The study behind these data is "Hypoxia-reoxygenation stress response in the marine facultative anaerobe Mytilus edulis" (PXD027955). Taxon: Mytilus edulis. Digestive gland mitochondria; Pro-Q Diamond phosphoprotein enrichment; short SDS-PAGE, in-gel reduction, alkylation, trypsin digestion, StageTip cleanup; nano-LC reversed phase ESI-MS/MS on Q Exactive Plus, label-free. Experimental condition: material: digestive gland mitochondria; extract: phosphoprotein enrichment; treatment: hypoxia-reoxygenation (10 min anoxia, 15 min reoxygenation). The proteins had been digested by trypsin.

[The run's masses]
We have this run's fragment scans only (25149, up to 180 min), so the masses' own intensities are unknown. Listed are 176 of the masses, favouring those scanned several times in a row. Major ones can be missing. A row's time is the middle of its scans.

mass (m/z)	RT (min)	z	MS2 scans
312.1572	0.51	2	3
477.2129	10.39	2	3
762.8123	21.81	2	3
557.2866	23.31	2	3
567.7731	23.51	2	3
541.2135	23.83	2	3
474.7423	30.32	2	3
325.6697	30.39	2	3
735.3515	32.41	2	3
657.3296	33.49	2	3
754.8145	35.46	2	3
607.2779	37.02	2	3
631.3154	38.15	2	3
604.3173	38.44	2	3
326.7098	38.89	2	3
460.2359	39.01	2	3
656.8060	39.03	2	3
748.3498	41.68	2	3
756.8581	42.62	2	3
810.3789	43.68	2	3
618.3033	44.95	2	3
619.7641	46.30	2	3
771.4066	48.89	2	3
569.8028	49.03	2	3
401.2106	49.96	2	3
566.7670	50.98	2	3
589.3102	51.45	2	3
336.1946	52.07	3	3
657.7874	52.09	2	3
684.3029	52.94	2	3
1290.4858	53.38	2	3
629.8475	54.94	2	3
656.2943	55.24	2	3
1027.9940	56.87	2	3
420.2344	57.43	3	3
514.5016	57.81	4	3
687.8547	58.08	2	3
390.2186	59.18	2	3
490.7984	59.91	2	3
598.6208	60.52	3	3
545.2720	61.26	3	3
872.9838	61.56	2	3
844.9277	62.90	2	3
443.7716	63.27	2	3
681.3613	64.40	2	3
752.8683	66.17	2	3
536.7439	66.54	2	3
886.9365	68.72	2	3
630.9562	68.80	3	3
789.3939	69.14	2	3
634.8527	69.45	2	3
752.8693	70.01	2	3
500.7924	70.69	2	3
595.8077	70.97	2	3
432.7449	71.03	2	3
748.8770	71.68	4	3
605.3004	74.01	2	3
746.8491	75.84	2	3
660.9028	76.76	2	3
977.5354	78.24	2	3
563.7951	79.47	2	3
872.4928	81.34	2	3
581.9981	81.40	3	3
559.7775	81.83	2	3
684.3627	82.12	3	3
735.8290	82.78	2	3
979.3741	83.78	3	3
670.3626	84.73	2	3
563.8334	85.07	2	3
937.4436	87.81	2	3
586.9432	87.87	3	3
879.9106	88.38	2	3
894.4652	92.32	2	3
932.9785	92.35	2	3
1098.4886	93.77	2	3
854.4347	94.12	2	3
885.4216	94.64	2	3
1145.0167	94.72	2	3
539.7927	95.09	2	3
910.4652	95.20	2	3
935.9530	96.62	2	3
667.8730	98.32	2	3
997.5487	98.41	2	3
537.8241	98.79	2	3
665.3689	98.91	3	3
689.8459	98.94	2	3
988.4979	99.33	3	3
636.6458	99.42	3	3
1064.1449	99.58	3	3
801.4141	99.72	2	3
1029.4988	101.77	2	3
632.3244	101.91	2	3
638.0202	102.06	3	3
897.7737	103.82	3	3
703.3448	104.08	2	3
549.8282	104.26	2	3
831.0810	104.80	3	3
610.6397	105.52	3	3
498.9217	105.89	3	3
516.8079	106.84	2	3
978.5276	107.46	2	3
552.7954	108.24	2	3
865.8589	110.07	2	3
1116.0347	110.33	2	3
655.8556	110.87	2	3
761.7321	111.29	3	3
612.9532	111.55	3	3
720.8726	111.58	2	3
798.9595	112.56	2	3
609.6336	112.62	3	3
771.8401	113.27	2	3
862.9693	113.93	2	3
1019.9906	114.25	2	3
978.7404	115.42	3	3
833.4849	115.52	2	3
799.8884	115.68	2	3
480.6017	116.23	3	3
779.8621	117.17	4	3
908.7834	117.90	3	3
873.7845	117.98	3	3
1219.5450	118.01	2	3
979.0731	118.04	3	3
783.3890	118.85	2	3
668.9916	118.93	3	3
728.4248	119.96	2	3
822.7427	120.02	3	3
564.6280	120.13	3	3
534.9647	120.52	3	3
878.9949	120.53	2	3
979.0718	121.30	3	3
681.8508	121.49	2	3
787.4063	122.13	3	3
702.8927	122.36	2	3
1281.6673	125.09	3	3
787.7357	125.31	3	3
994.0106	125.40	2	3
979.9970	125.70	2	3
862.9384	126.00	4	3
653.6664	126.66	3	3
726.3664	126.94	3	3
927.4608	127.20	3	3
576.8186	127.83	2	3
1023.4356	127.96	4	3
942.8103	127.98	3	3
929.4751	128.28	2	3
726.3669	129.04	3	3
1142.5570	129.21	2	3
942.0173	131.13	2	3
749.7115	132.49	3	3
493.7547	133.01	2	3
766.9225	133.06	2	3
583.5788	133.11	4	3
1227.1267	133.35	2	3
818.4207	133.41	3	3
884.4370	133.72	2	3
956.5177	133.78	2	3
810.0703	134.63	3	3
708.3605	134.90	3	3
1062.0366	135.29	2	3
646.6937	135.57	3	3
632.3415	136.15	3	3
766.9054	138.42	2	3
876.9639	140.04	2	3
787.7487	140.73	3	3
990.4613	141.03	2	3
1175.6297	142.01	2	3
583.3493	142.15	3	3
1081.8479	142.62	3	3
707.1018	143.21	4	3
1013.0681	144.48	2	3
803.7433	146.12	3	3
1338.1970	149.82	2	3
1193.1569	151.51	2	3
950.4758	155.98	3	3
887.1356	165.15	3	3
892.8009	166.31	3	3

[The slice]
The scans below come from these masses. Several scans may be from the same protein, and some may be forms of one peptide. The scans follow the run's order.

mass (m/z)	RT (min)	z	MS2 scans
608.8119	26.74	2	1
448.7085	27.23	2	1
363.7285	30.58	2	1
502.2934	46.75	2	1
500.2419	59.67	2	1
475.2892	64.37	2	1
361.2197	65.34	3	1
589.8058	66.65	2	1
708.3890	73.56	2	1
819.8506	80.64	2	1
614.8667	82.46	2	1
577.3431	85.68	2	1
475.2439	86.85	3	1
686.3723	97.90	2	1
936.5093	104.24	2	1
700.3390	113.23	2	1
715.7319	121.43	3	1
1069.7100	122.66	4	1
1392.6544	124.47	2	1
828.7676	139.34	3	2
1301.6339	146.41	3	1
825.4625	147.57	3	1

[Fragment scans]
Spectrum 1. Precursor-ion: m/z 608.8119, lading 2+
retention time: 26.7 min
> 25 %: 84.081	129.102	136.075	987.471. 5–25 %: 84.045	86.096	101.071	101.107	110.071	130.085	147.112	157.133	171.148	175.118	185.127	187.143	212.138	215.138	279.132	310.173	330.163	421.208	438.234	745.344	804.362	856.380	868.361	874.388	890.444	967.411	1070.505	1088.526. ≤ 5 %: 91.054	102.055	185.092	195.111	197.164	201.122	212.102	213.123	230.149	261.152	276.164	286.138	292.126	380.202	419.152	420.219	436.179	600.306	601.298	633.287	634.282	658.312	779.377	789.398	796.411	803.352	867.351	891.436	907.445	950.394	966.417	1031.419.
Sequence: KTLESGYQYK
Probability correct: 0.99
Annotation:
y1: 147.112
y2: 310.173
y3: 438.234
y4: 601.298
y5: 658.312
y6: 745.344
y7: 874.388
y8: 987.471
y9: 1088.526
b2: 230.149
b7: 779.377
b8: 907.445
b9: 1070.505
y1-H2O: 129.102
y1-NH3: 130.085
y3-H2O: 420.219
y3-NH3: 421.208
y7-H2O: 856.380
b2-H2O: 212.138
b2-NH3: 213.123
a1: 101.107
parent-NH3++: 600.306
LES internal: 330.163
SGYQ internal: 436.179
imm E-H2O: 84.045
imm K-NH3: 84.081
imm L/I: 86.096
imm Q: 101.071
imm E: 102.055
imm Y: 136.075

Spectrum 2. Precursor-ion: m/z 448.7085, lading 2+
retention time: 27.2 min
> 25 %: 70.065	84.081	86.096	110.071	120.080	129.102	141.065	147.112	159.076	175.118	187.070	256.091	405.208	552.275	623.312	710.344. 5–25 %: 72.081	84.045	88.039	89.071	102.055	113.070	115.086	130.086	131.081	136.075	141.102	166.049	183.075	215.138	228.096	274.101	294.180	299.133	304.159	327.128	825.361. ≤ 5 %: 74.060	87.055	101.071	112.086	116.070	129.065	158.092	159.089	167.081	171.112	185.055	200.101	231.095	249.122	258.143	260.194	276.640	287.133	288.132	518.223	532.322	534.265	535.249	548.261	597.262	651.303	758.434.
Sequence: ADSAFTER
Probability correct: 0.99
Annotation:
y1: 175.118
y2: 304.159
y3: 405.208
y4: 552.275
y4++: 276.640
y5: 623.312
y6: 710.344
y7: 825.361
b2: 187.070
b3: 274.101
y1-NH3: 158.092
y2-NH3: 287.133
y4-H2O: 534.265
y4-NH3: 535.249
b3-H2O: 256.091
b4-H2O: 327.128
a2: 159.076
TE internal: 231.095
FT internal: 249.122
imm T: 74.060
imm E-H2O: 84.045
imm D: 88.039
imm E: 102.055
imm R-NH3: 112.086
imm F: 120.080

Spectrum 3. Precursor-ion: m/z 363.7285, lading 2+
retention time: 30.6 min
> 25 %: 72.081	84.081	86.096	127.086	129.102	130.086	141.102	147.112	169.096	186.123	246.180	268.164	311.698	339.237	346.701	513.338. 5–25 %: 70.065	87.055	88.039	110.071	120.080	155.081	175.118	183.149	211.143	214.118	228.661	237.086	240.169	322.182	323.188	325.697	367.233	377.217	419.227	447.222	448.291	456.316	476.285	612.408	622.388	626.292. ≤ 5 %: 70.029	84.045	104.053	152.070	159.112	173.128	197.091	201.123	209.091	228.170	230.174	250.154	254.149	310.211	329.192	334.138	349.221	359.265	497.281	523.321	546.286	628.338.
Sequence: NVGPLVK
Probability correct: 0.99
Annotation:
y1: 147.112
y2: 246.180
y3: 359.265
y4: 456.316
y4++: 228.661
y5: 513.338
y6: 612.408
b2: 214.118
y1-H2O: 129.102
y1-NH3: 130.086
y2-H2O: 228.170
b2-NH3: 197.091
a1: 87.055
a2: 186.123
GP-CO internal: 127.086
GP internal: 155.081
PL-CO internal: 183.149
PL internal: 211.143
VGP internal: 254.149
GPL internal: 268.164
PLV internal: 310.211
VGPL internal: 367.233
imm P: 70.065
imm V: 72.081
imm K-NH3: 84.081
imm L/I: 86.096

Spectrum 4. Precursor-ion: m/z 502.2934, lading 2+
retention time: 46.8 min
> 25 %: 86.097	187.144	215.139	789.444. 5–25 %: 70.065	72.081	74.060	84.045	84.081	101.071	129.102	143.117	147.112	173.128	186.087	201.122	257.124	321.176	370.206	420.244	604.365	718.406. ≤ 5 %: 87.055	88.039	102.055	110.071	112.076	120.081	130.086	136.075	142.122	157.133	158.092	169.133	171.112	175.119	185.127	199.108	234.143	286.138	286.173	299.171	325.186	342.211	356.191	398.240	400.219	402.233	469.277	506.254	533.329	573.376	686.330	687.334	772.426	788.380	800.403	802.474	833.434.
Sequence: TLANAIVSSK
Probability correct: 0.99
Annotation:
y1: 147.112
y2: 234.143
y3: 321.176
y4: 420.244
y5: 533.329
y6: 604.365
y7: 718.406
y8: 789.444
b2: 215.139
b3: 286.173
b4: 400.219
y1-H2O: 129.102
y1-NH3: 130.086
y4-H2O: 402.233
a1: 74.060
a2: 187.144
LA-CO internal: 157.133
AN-CO internal: 158.092
LA internal: 185.127
AN internal: 186.087
ANA internal: 257.124
LAN internal: 299.171
LANA internal: 370.206
NAIV internal: 398.240
imm V: 72.081
imm K-NH3: 84.081
imm L/I: 86.097
imm N: 87.055

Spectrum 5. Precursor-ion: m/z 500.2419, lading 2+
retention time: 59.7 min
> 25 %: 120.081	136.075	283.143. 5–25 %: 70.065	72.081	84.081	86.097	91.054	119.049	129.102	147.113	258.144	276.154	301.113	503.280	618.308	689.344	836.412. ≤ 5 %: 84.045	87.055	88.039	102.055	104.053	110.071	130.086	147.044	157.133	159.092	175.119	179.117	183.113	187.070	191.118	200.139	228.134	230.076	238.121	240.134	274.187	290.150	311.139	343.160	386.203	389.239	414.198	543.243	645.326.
Sequence: YFADNLEK
Probability correct: 0.99
Annotation:
y1: 147.113
y2: 276.154
y3: 389.239
y4: 503.280
y5: 618.308
y6: 689.344
y7: 836.412
b2: 311.139
y1-H2O: 129.102
y1-NH3: 130.086
y2-H2O: 258.144
a2: 283.143
AD internal: 187.070
NL-CO internal: 200.139
NL internal: 228.134
DN internal: 230.076
ADN internal: 301.113
DNL internal: 343.160
ADNL internal: 414.198
imm E-H2O: 84.045
imm K-NH3: 84.081
imm L/I: 86.097
imm N: 87.055
imm D: 88.039
imm E: 102.055
imm F: 120.081
imm Y: 136.075

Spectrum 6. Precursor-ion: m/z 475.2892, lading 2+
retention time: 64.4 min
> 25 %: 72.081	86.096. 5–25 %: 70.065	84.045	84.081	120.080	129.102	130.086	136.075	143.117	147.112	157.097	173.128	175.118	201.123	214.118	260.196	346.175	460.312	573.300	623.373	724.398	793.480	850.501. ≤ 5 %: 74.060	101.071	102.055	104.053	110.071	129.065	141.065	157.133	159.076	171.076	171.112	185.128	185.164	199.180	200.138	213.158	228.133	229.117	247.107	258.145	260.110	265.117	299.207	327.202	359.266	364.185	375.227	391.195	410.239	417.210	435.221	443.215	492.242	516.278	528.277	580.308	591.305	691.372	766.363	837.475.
Sequence: VGGIYTVIK
Probability correct: 0.99
Annotation:
y1: 147.112
y2: 260.196
y3: 359.266
y4: 460.312
y5: 623.373
y7: 793.480
y8: 850.501
b2: 157.097
b3: 214.118
b4: 327.202
y1-NH3: 130.086
b6-H2O: 573.300
a2: 129.102
a4: 299.207
GI-CO internal: 143.117
GI internal: 171.112
TV-CO internal: 173.128
VI-CO internal: 185.164
TV internal: 201.123
VI internal: 213.158
GGI internal: 228.133
YT-H2O internal: 247.107
YT internal: 265.117
YTV-H2O internal: 346.175
YTV internal: 364.185
GGIY internal: 391.195
GIYT internal: 435.221
imm V: 72.081
imm T: 74.060
imm K-NH3: 84.081
imm L/I: 86.096
imm Y: 136.075

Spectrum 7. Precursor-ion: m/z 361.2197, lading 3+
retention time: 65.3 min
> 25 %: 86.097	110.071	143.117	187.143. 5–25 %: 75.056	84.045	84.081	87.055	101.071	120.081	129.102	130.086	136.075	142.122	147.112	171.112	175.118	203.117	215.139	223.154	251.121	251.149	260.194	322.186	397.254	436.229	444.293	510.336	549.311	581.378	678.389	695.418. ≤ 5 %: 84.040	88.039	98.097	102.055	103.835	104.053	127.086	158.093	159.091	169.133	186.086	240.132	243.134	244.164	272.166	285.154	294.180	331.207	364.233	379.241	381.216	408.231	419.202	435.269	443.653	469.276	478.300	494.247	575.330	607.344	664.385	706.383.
Sequence: not identified

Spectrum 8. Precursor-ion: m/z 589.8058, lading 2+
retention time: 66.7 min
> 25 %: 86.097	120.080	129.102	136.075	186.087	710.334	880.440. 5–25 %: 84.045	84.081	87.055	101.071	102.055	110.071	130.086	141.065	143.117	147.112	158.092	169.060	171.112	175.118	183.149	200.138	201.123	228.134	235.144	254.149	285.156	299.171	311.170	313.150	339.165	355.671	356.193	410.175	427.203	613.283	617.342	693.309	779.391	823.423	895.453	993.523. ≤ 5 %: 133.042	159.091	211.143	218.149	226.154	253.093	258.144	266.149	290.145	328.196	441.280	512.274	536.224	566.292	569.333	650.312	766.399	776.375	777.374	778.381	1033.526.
Sequence: ANIGIPWHDR
Probability correct: 0.99
Annotation:
y1: 175.118
y2: 290.145
y3: 427.203
y4: 613.283
y5: 710.334
y5++: 355.671
y6: 823.423
y7: 880.440
y8: 993.523
b2: 186.087
b3: 299.171
b4: 356.193
y3-NH3: 410.175
y5-NH3: 693.309
b2-NH3: 169.060
b4-NH3: 339.165
a2: 158.092
a4: 328.196
IG-CO internal: 143.117
IG internal: 171.112
IP-CO internal: 183.149
NI-CO internal: 200.138
IP internal: 211.143
NI internal: 228.134
HD internal: 253.093
NIG internal: 285.156
PWHD internal: 536.224
imm L/I: 86.097
imm N: 87.055
imm H: 110.071
imm W: 159.091

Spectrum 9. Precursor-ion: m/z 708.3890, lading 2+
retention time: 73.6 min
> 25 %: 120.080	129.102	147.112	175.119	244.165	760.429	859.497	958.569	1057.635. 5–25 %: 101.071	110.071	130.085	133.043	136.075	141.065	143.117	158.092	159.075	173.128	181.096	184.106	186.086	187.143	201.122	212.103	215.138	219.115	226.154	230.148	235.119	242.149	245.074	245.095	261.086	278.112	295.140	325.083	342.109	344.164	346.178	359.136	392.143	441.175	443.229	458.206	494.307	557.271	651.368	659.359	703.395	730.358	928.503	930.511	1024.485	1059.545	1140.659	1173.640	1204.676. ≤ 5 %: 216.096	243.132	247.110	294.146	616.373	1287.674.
Sequence: NPM(ox)VVVGSSILQR
Probability correct: 0.99
Annotation:
y1: 175.119
y5: 616.373
y7: 760.429
y8: 859.497
y9: 958.569
y10: 1057.635
y11: 1204.676
y12++: 651.368
b2: 212.103
b3: 359.136
b4: 458.206
b5: 557.271
y1-NH3: 158.092
b3-CH4SO: 295.140
b3-NH3: 342.109
b4-NH3: 441.175
a2: 184.106
SI-CO internal: 173.128
SI internal: 201.122
M(ox)V-CO internal: 219.115
LQ internal: 242.149
PM(ox) internal: 245.095
M(ox)V internal: 247.110
PM(ox)V internal: 344.164
M(ox)VV internal: 346.178
PM(ox)VV internal: 443.229
imm Q: 101.071

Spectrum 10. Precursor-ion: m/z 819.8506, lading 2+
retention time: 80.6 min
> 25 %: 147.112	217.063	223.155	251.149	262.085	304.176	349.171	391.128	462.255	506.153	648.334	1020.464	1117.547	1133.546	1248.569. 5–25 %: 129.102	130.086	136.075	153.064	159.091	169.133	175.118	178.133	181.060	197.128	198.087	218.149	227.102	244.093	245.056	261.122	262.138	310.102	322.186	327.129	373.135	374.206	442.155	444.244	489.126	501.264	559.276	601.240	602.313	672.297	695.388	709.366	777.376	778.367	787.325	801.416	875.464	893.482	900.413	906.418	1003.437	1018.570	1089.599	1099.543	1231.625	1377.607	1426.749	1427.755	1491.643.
Sequence: M(ox)NEDINEEWISDK
Probability correct: 0.99
Annotation:
y1: 147.112
y2: 262.138
y3: 349.171
y4: 462.255
y5: 648.334
y6: 777.376
y7: 906.418
y8: 1020.464
y9: 1133.546
y10: 1248.569
y11: 1377.607
y12: 1491.643
b2: 262.085
b3: 391.128
b4: 506.153
y1-H2O: 129.102
y1-NH3: 130.086
y4-H2O: 444.244
y8-NH3: 1003.437
b2-CH4SO: 198.087
b2-NH3: 245.056
b3-CH4SO: 327.129
b4-CH4SO: 442.155
b4-NH3: 489.126
NE internal: 244.093
NEE internal: 373.135
imm W: 159.091

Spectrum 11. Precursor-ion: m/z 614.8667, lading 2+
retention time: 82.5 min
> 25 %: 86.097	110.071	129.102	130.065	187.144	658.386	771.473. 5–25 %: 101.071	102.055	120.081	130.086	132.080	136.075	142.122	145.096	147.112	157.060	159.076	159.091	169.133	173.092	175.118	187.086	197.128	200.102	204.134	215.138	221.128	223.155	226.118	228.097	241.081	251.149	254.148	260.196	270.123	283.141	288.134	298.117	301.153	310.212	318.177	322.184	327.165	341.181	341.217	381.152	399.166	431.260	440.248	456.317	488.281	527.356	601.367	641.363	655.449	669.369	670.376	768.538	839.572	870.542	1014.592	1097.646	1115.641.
Sequence: ITGSVLGLGINGK
Probability correct: 0.99
Annotation:
y1: 147.112
y2: 204.134
y3: 318.177
y4: 431.260
y5: 488.281
y6: 601.367
y7: 658.386
y8: 771.473
y9: 870.542
y11: 1014.592
y12: 1115.641
b2: 215.138
y1-H2O: 129.102
y1-NH3: 130.086
y3-NH3: 301.153
y7-NH3: 641.363
b2-H2O: 197.128
b3-H2O: 254.148
b4-H2O: 341.181
b5-H2O: 440.248
a2: 187.144
TG internal: 159.076
LGLG internal: 341.217
imm L/I: 86.097

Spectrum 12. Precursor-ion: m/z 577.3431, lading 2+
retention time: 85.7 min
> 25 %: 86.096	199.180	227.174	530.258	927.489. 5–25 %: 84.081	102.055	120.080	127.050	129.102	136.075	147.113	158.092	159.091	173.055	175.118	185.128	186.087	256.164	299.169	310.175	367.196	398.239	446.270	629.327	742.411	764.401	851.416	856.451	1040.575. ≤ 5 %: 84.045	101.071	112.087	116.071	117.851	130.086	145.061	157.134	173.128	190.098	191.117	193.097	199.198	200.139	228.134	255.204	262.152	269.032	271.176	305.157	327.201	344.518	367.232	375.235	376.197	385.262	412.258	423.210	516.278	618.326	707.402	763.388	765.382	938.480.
Sequence: no reliable match

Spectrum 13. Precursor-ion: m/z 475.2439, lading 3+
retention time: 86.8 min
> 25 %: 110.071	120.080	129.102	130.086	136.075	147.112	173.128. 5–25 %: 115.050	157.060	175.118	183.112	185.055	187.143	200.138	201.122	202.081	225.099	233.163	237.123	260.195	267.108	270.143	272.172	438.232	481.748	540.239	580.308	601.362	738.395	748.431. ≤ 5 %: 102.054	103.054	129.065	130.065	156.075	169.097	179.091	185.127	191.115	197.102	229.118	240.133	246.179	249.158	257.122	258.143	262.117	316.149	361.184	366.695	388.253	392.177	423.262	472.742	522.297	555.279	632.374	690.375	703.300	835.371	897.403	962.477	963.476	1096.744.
Sequence: SNLFSHSLDYIK
Probability correct: 0.99
Annotation:
y1: 147.112
y2: 260.195
y3: 423.262
y6: 738.395
y7++: 438.232
y8: 962.477
y8++: 481.748
y9++: 555.279
b2: 202.081
y1-H2O: 129.102
y1-NH3: 130.086
y6-NH3++: 361.184
y8-H2O++: 472.742
b2-NH3: 185.055
SL-CO internal: 173.128
SL-H2O internal: 183.112
SH-CO internal: 197.102
SL internal: 201.122
SH internal: 225.099
LD internal: 229.118
SLD internal: 316.149
LDY internal: 392.177
imm H: 110.071
imm F: 120.080
imm Y: 136.075
y8 isotope: 963.476

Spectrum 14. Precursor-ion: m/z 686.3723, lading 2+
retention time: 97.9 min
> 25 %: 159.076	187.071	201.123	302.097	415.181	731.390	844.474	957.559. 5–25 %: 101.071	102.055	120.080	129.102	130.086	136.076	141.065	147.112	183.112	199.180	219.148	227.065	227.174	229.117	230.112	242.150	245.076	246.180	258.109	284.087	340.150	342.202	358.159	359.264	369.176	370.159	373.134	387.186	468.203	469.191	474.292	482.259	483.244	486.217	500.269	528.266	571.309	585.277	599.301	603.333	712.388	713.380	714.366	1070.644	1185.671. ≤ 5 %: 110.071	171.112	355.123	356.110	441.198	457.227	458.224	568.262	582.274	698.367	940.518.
Sequence: GEDILLQEDLVK
Probability correct: 0.99
Annotation:
y1: 147.112
y2: 246.180
y3: 359.264
y4: 474.292
y5: 603.333
y6: 731.390
y7: 844.474
y8: 957.559
y9: 1070.644
y10: 1185.671
b2: 187.071
b3: 302.097
b4: 415.181
b5: 528.266
y1-H2O: 129.102
y1-NH3: 130.086
y6-H2O: 713.380
y6-NH3: 714.366
b3-H2O: 284.087
a2: 159.076
a4: 387.186
a5: 500.269
IL-CO internal: 199.180
DI-CO internal: 201.123
ED-H2O internal: 227.065
IL internal: 227.174
DI internal: 229.117
QE-CO internal: 230.112
LQ internal: 242.150
ED internal: 245.076
QE internal: 258.109
EDI-H2O internal: 340.150
DIL internal: 342.202
QED-H2O internal: 355.123
EDI internal: 358.159
QED internal: 373.134
EDLV internal: 457.227
LQED internal: 486.217
imm Q: 101.071
imm E: 102.055

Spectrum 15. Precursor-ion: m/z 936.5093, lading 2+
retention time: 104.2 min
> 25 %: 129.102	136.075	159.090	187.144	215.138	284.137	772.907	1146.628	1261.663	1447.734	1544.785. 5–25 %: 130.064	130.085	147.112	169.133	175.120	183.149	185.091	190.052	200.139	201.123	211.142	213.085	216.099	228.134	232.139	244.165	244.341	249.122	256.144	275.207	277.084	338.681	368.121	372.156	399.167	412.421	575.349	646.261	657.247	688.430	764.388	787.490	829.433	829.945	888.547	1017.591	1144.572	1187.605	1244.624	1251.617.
Sequence: TILPWDEETVINSVKK
Probability correct: 0.99
Annotation:
y1: 147.112
y2: 275.207
y5: 575.349
y6: 688.430
y7: 787.490
y8: 888.547
y9: 1017.591
y10: 1146.628
y11: 1261.663
y12: 1447.734
y13: 1544.785
y13++: 772.907
y14++: 829.433
b2: 215.138
y1-H2O: 129.102
y1-NH3: 130.085
y11-NH3: 1244.624
y13-NH3++: 764.388
a2: 187.144
LP-CO internal: 183.149
IN-CO internal: 200.139
TV internal: 201.123
LP internal: 211.142
IN internal: 228.134
PW-CO internal: 256.144
PW internal: 284.137
PWD internal: 399.167
PWDEE internal: 657.247
imm W: 159.090

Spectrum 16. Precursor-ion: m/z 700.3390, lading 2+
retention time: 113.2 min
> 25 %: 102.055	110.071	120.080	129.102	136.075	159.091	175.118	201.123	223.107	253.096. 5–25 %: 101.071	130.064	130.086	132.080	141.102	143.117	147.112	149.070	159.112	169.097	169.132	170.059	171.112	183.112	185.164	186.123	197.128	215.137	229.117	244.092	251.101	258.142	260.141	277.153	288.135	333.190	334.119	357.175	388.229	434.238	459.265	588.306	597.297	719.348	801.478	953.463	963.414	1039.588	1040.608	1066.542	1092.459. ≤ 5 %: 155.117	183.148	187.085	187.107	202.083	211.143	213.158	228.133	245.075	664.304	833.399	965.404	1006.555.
Sequence: WM(ox)INEIYTWK
Probability correct: 0.99
Annotation:
y1: 147.112
y2: 333.190
y3: 434.238
y4: 597.297
y7: 953.463
y8: 1066.542
b2: 334.119
y1-H2O: 129.102
y1-NH3: 130.086
INE internal: 357.175
imm E: 102.055
imm Y: 136.075
imm W: 159.091

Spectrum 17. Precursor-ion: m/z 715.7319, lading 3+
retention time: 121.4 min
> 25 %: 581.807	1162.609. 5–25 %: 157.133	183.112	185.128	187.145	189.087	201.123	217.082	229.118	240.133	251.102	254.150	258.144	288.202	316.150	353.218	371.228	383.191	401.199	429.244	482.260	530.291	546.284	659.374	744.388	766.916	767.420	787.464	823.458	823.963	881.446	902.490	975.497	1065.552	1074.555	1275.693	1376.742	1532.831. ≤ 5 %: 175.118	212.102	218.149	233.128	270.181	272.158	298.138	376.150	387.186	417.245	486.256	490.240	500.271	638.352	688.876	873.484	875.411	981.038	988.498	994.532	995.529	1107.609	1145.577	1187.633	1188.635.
Sequence: ALSEVIGVTLPYDKLEEIR
Probability correct: 0.99
Annotation:
y1: 175.118
y2: 288.202
y3: 417.245
y4: 546.284
y5: 659.374
y6: 787.464
y7: 902.490
y8: 1065.552
y9: 1162.609
y9++: 581.807
y10: 1275.693
y10++: 638.352
y11: 1376.742
y11++: 688.876
y13: 1532.831
y13++: 766.916
y14++: 823.458
y17++: 981.038
b2: 185.128
b3: 272.158
b4: 401.199
b5: 500.271
y9-NH3: 1145.577
b3-H2O: 254.150
b4-H2O: 383.191
b5-H2O: 482.260
a2: 157.133
LS-H2O internal: 183.112
SE-CO internal: 189.087
LS internal: 201.123
SE internal: 217.082
EV internal: 229.118
GVT-H2O internal: 240.133
GVT internal: 258.144
VIG internal: 270.181
SEV-H2O internal: 298.138
SEV internal: 316.150
KLE-H2O internal: 353.218
KLE internal: 371.228
PYD internal: 376.150
DKLE internal: 486.256
y13++ isotope: 767.420
y14++ isotope: 823.963

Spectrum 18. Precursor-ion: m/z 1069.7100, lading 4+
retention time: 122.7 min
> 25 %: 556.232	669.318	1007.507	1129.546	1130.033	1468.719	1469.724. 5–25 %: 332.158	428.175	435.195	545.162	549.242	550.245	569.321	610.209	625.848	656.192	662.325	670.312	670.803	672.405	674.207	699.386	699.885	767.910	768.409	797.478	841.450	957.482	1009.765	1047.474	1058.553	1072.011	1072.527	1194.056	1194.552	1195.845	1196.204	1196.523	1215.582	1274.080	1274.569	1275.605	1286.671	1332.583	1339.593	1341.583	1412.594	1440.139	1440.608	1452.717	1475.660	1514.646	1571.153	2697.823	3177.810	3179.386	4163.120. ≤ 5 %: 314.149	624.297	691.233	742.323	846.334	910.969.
Sequence: unknown

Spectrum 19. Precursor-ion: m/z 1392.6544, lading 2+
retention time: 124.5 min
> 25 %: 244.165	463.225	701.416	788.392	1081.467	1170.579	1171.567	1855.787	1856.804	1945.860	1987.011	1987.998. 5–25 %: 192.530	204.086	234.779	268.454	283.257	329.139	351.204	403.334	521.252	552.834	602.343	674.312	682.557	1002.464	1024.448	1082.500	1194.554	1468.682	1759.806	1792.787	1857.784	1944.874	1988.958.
Sequence: APVTVEELGEQYC(cam)LLGPYNESC(cam)VR as its M+1 isotope
Probability correct: 0.55
Annotation:
y4: 521.252
y8: 1024.448
y9: 1081.467
y10: 1194.554
y16: 1944.874
b4-H2O: 351.204

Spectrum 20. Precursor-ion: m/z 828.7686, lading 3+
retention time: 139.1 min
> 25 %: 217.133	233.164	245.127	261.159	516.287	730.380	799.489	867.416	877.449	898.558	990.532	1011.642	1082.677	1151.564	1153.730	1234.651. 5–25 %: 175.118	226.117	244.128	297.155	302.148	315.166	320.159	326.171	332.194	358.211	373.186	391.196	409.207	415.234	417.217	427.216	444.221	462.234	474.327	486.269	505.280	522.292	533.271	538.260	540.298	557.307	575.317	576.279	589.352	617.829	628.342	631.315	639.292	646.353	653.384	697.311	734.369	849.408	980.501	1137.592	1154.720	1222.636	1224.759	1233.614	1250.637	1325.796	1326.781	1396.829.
Sequence: GITEHTIDINGVPFLFVDVGGQR
Probability correct: 0.99
Annotation:
y1: 175.118
y4: 417.217
y5: 516.287
y6: 631.315
y7: 730.380
y8: 877.449
y9: 990.532
y10: 1137.592
y11: 1234.651
y11++: 617.829
b5: 538.260
b6++: 320.159
b8: 867.416
b9: 980.501
b11: 1151.564
b12: 1250.637
b8-H2O: 849.408
b12-NH3: 1233.614
a12: 1222.636
PFL internal: 358.211
PFLF internal: 505.280
Probable co-eluting peptide: IFATAAALVPLDTLIK, 2+, precursor 829.00. Ions: b2 261.159, b3 332.194, y4 474.327, b6 575.317, y5 589.352, b7 646.353, y7 799.489, y8 898.558, y9 1011.642, y10 1082.677, y12 1224.759, y13 1325.796, y14 1396.829

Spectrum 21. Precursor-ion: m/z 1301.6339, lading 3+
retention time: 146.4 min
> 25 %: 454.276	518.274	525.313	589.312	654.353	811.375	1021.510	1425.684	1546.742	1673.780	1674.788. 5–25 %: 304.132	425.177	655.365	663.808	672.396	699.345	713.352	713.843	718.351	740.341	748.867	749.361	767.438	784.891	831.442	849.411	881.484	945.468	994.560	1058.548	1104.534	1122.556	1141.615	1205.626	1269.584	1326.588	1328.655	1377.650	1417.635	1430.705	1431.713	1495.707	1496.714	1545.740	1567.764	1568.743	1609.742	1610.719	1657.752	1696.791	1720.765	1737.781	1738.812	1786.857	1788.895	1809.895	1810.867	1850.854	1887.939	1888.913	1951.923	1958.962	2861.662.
Sequence: C(cam)IISHEAPITM(ox)GVAAEIAATIQDEC(cam)FLNLEAPVM(ox)R
Probability correct: 0.99
Annotation:
y4: 518.274
y5: 589.312
y6: 718.351
y7: 831.442
y8: 945.468
y9: 1058.548
y10: 1205.626
y13: 1609.742
y14: 1737.781
y15: 1850.854
y28++: 1546.742
b6: 740.341
b7: 811.375
b9: 1021.510
b10: 1122.556
b11: 1269.584
b12++: 663.808
b13: 1425.684
b13++: 713.352
b14: 1496.714
b14++: 748.867
b15: 1567.764
b16: 1696.791
b17: 1809.895
b19: 1951.923
y4-CH4SO: 454.276
y5-CH4SO: 525.313
y6-CH4SO: 654.353
y7-CH4SO: 767.438
y8-CH4SO: 881.484
y9-CH4SO: 994.560
y12-CH4SO: 1430.705
y14-CH4SO: 1673.780
y14-NH3: 1720.765
y17-CH4SO: 1958.962
b10-H2O: 1104.534
M(ox)GV internal: 304.132
SHEA internal: 425.177
y12-CH4SO isotope: 1431.713
y14-CH4SO isotope: 1674.788

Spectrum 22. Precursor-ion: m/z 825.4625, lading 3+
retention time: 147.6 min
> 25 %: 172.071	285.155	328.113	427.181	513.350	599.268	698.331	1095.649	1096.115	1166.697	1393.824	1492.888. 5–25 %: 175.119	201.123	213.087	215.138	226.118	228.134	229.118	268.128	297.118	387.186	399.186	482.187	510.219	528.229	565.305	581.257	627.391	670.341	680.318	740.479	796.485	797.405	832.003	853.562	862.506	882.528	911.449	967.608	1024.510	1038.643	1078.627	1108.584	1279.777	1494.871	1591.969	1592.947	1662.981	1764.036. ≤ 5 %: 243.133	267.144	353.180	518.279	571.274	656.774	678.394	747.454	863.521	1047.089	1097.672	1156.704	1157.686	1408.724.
Sequence: NGIPDDVTAVVNLAGANILNPLKR
Probability correct: 0.99
Annotation:
y1: 175.119
y4: 513.350
y5: 627.391
y6: 740.479
y7: 853.562
y8: 967.608
y9: 1038.643
y10: 1095.649
y11: 1166.697
y12: 1279.777
y13: 1393.824
y14: 1492.888
y15: 1591.969
y15++: 796.485
y16: 1662.981
y16++: 832.003
y17: 1764.036
y17++: 882.528
y20++: 1047.089
b2: 172.071
b3: 285.155
y10-NH3: 1078.627
b3-H2O: 267.144
b3-NH3: 268.128
VT internal: 201.123
PD internal: 213.087
NL internal: 228.134
PDD internal: 328.113
DVTA internal: 387.186
PDDV internal: 427.181
PDDVT internal: 528.229
PDDVTA internal: 599.268

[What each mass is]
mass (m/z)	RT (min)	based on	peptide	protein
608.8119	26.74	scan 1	KTLESGYQYK	K07071 (A0A8S3RI05)
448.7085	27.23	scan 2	ADSAFTER	non-specific serine/threonine protein kinase (A0A8S3SMZ9)
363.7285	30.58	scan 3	NVGPLVK	NADH-ubiquinone oxidoreductase 75 kDa subunit, mitochondrial (A0A8S3Q200)
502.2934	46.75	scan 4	TLANAIVSSK	K07071 (A0A8S3RI05)
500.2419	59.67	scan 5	YFADNLEK	GNA12 (A0A8S3PPU4)
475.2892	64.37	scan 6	VGGIYTVIK	Glycogen [starch] synthase (A0A8S3RBC4)
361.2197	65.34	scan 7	unlabelled	-
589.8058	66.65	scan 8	ANIGIPWHDR	Glycogen [starch] synthase (A0A8S3RBC4)
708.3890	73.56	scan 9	NPM(ox)VVVGSSILQR	NADH-ubiquinone oxidoreductase 75 kDa subunit, mitochondrial (A0A8S3Q200)
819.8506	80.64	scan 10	M(ox)NEDINEEWISDK	NADH-ubiquinone oxidoreductase 75 kDa subunit, mitochondrial (A0A8S3Q200)
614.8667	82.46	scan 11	ITGSVLGLGINGK	non-specific serine/threonine protein kinase (A0A8S3SMZ9)
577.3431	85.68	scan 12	unlabelled	-
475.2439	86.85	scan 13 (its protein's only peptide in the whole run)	SNLFSHSLDYIK	Uncharacterized protein (A0A8S3S9F3) (rests on one peptide)
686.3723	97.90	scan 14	GEDILLQEDLVK	Glycogen [starch] synthase (A0A8S3RBC4)
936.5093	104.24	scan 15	TILPWDEETVINSVKK	3-methyl-2-oxobutanoate dehydrogenase (2-methylpropanoyl-transferring) (A0A8S3SDW7)
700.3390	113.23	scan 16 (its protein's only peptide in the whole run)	WM(ox)INEIYTWK	Polypeptide N-acetylgalactosaminyltransferase (A0A8S3T3A1) (rests on one peptide)
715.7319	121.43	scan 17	ALSEVIGVTLPYDKLEEIR	NADH-ubiquinone oxidoreductase 75 kDa subunit, mitochondrial (A0A8S3Q200)
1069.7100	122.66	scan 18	unlabelled	-
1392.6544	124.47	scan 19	APVTVEELGEQYC(cam)LLGPYNESC(cam)VR as its M+1 isotope (uncertain)	Glycogen [starch] synthase (A0A8S3RBC4), if the peptide is right
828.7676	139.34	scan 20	GITEHTIDINGVPFLFVDVGGQR	GNA12 (A0A8S3PPU4)
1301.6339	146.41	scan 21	C(cam)IISHEAPITM(ox)GVAAEIAATIQDEC(cam)FLNLEAPVM(ox)R	3-methyl-2-oxobutanoate dehydrogenase (2-methylpropanoyl-transferring) (A0A8S3SDW7)
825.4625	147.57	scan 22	NGIPDDVTAVVNLAGANILNPLKR	K07071 (A0A8S3RI05)

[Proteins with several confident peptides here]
- Scans 1, 4 and 22: 3 peptides of K07071 (MEDL_22467, A0A8S3RI05). These scans cover residues 47-70, 89-98 and 273-282 of its 295 residues.
- Scans 2 and 11: 2 peptides of non-specific serine/threonine protein kinase (MEDL_32996, A0A8S3SMZ9). These scans cover residues 24-36 and 113-120 of its 354 residues.
- Scans 3, 9, 10 and 17: 4 peptides of NADH-ubiquinone oxidoreductase 75 kDa subunit, mitochondrial (MEDL_3573, A0A8S3Q200). These scans cover residues 189-195, 302-314, 496-508 and 650-668 of its 747 residues.
- Scans 5 and 20: 2 peptides of GNA12 (MEDL_1089, A0A8S3PPU4). These scans cover residues 160-167 and 189-211 of its 288 residues.
- Scans 6, 8 and 14: 3 peptides of Glycogen [starch] synthase (MEDL_19582, A0A8S3RBC4). These scans cover residues 9-17, 106-115 and 387-398 of its 652 residues. Scan 19 may belong here too.
- Scans 15 and 21: 2 peptides of 3-methyl-2-oxobutanoate dehydrogenase (2-methylpropanoyl-transferring) (MEDL_32571, A0A8S3SDW7). These scans cover residues 261-276 and 280-314 of its 348 residues.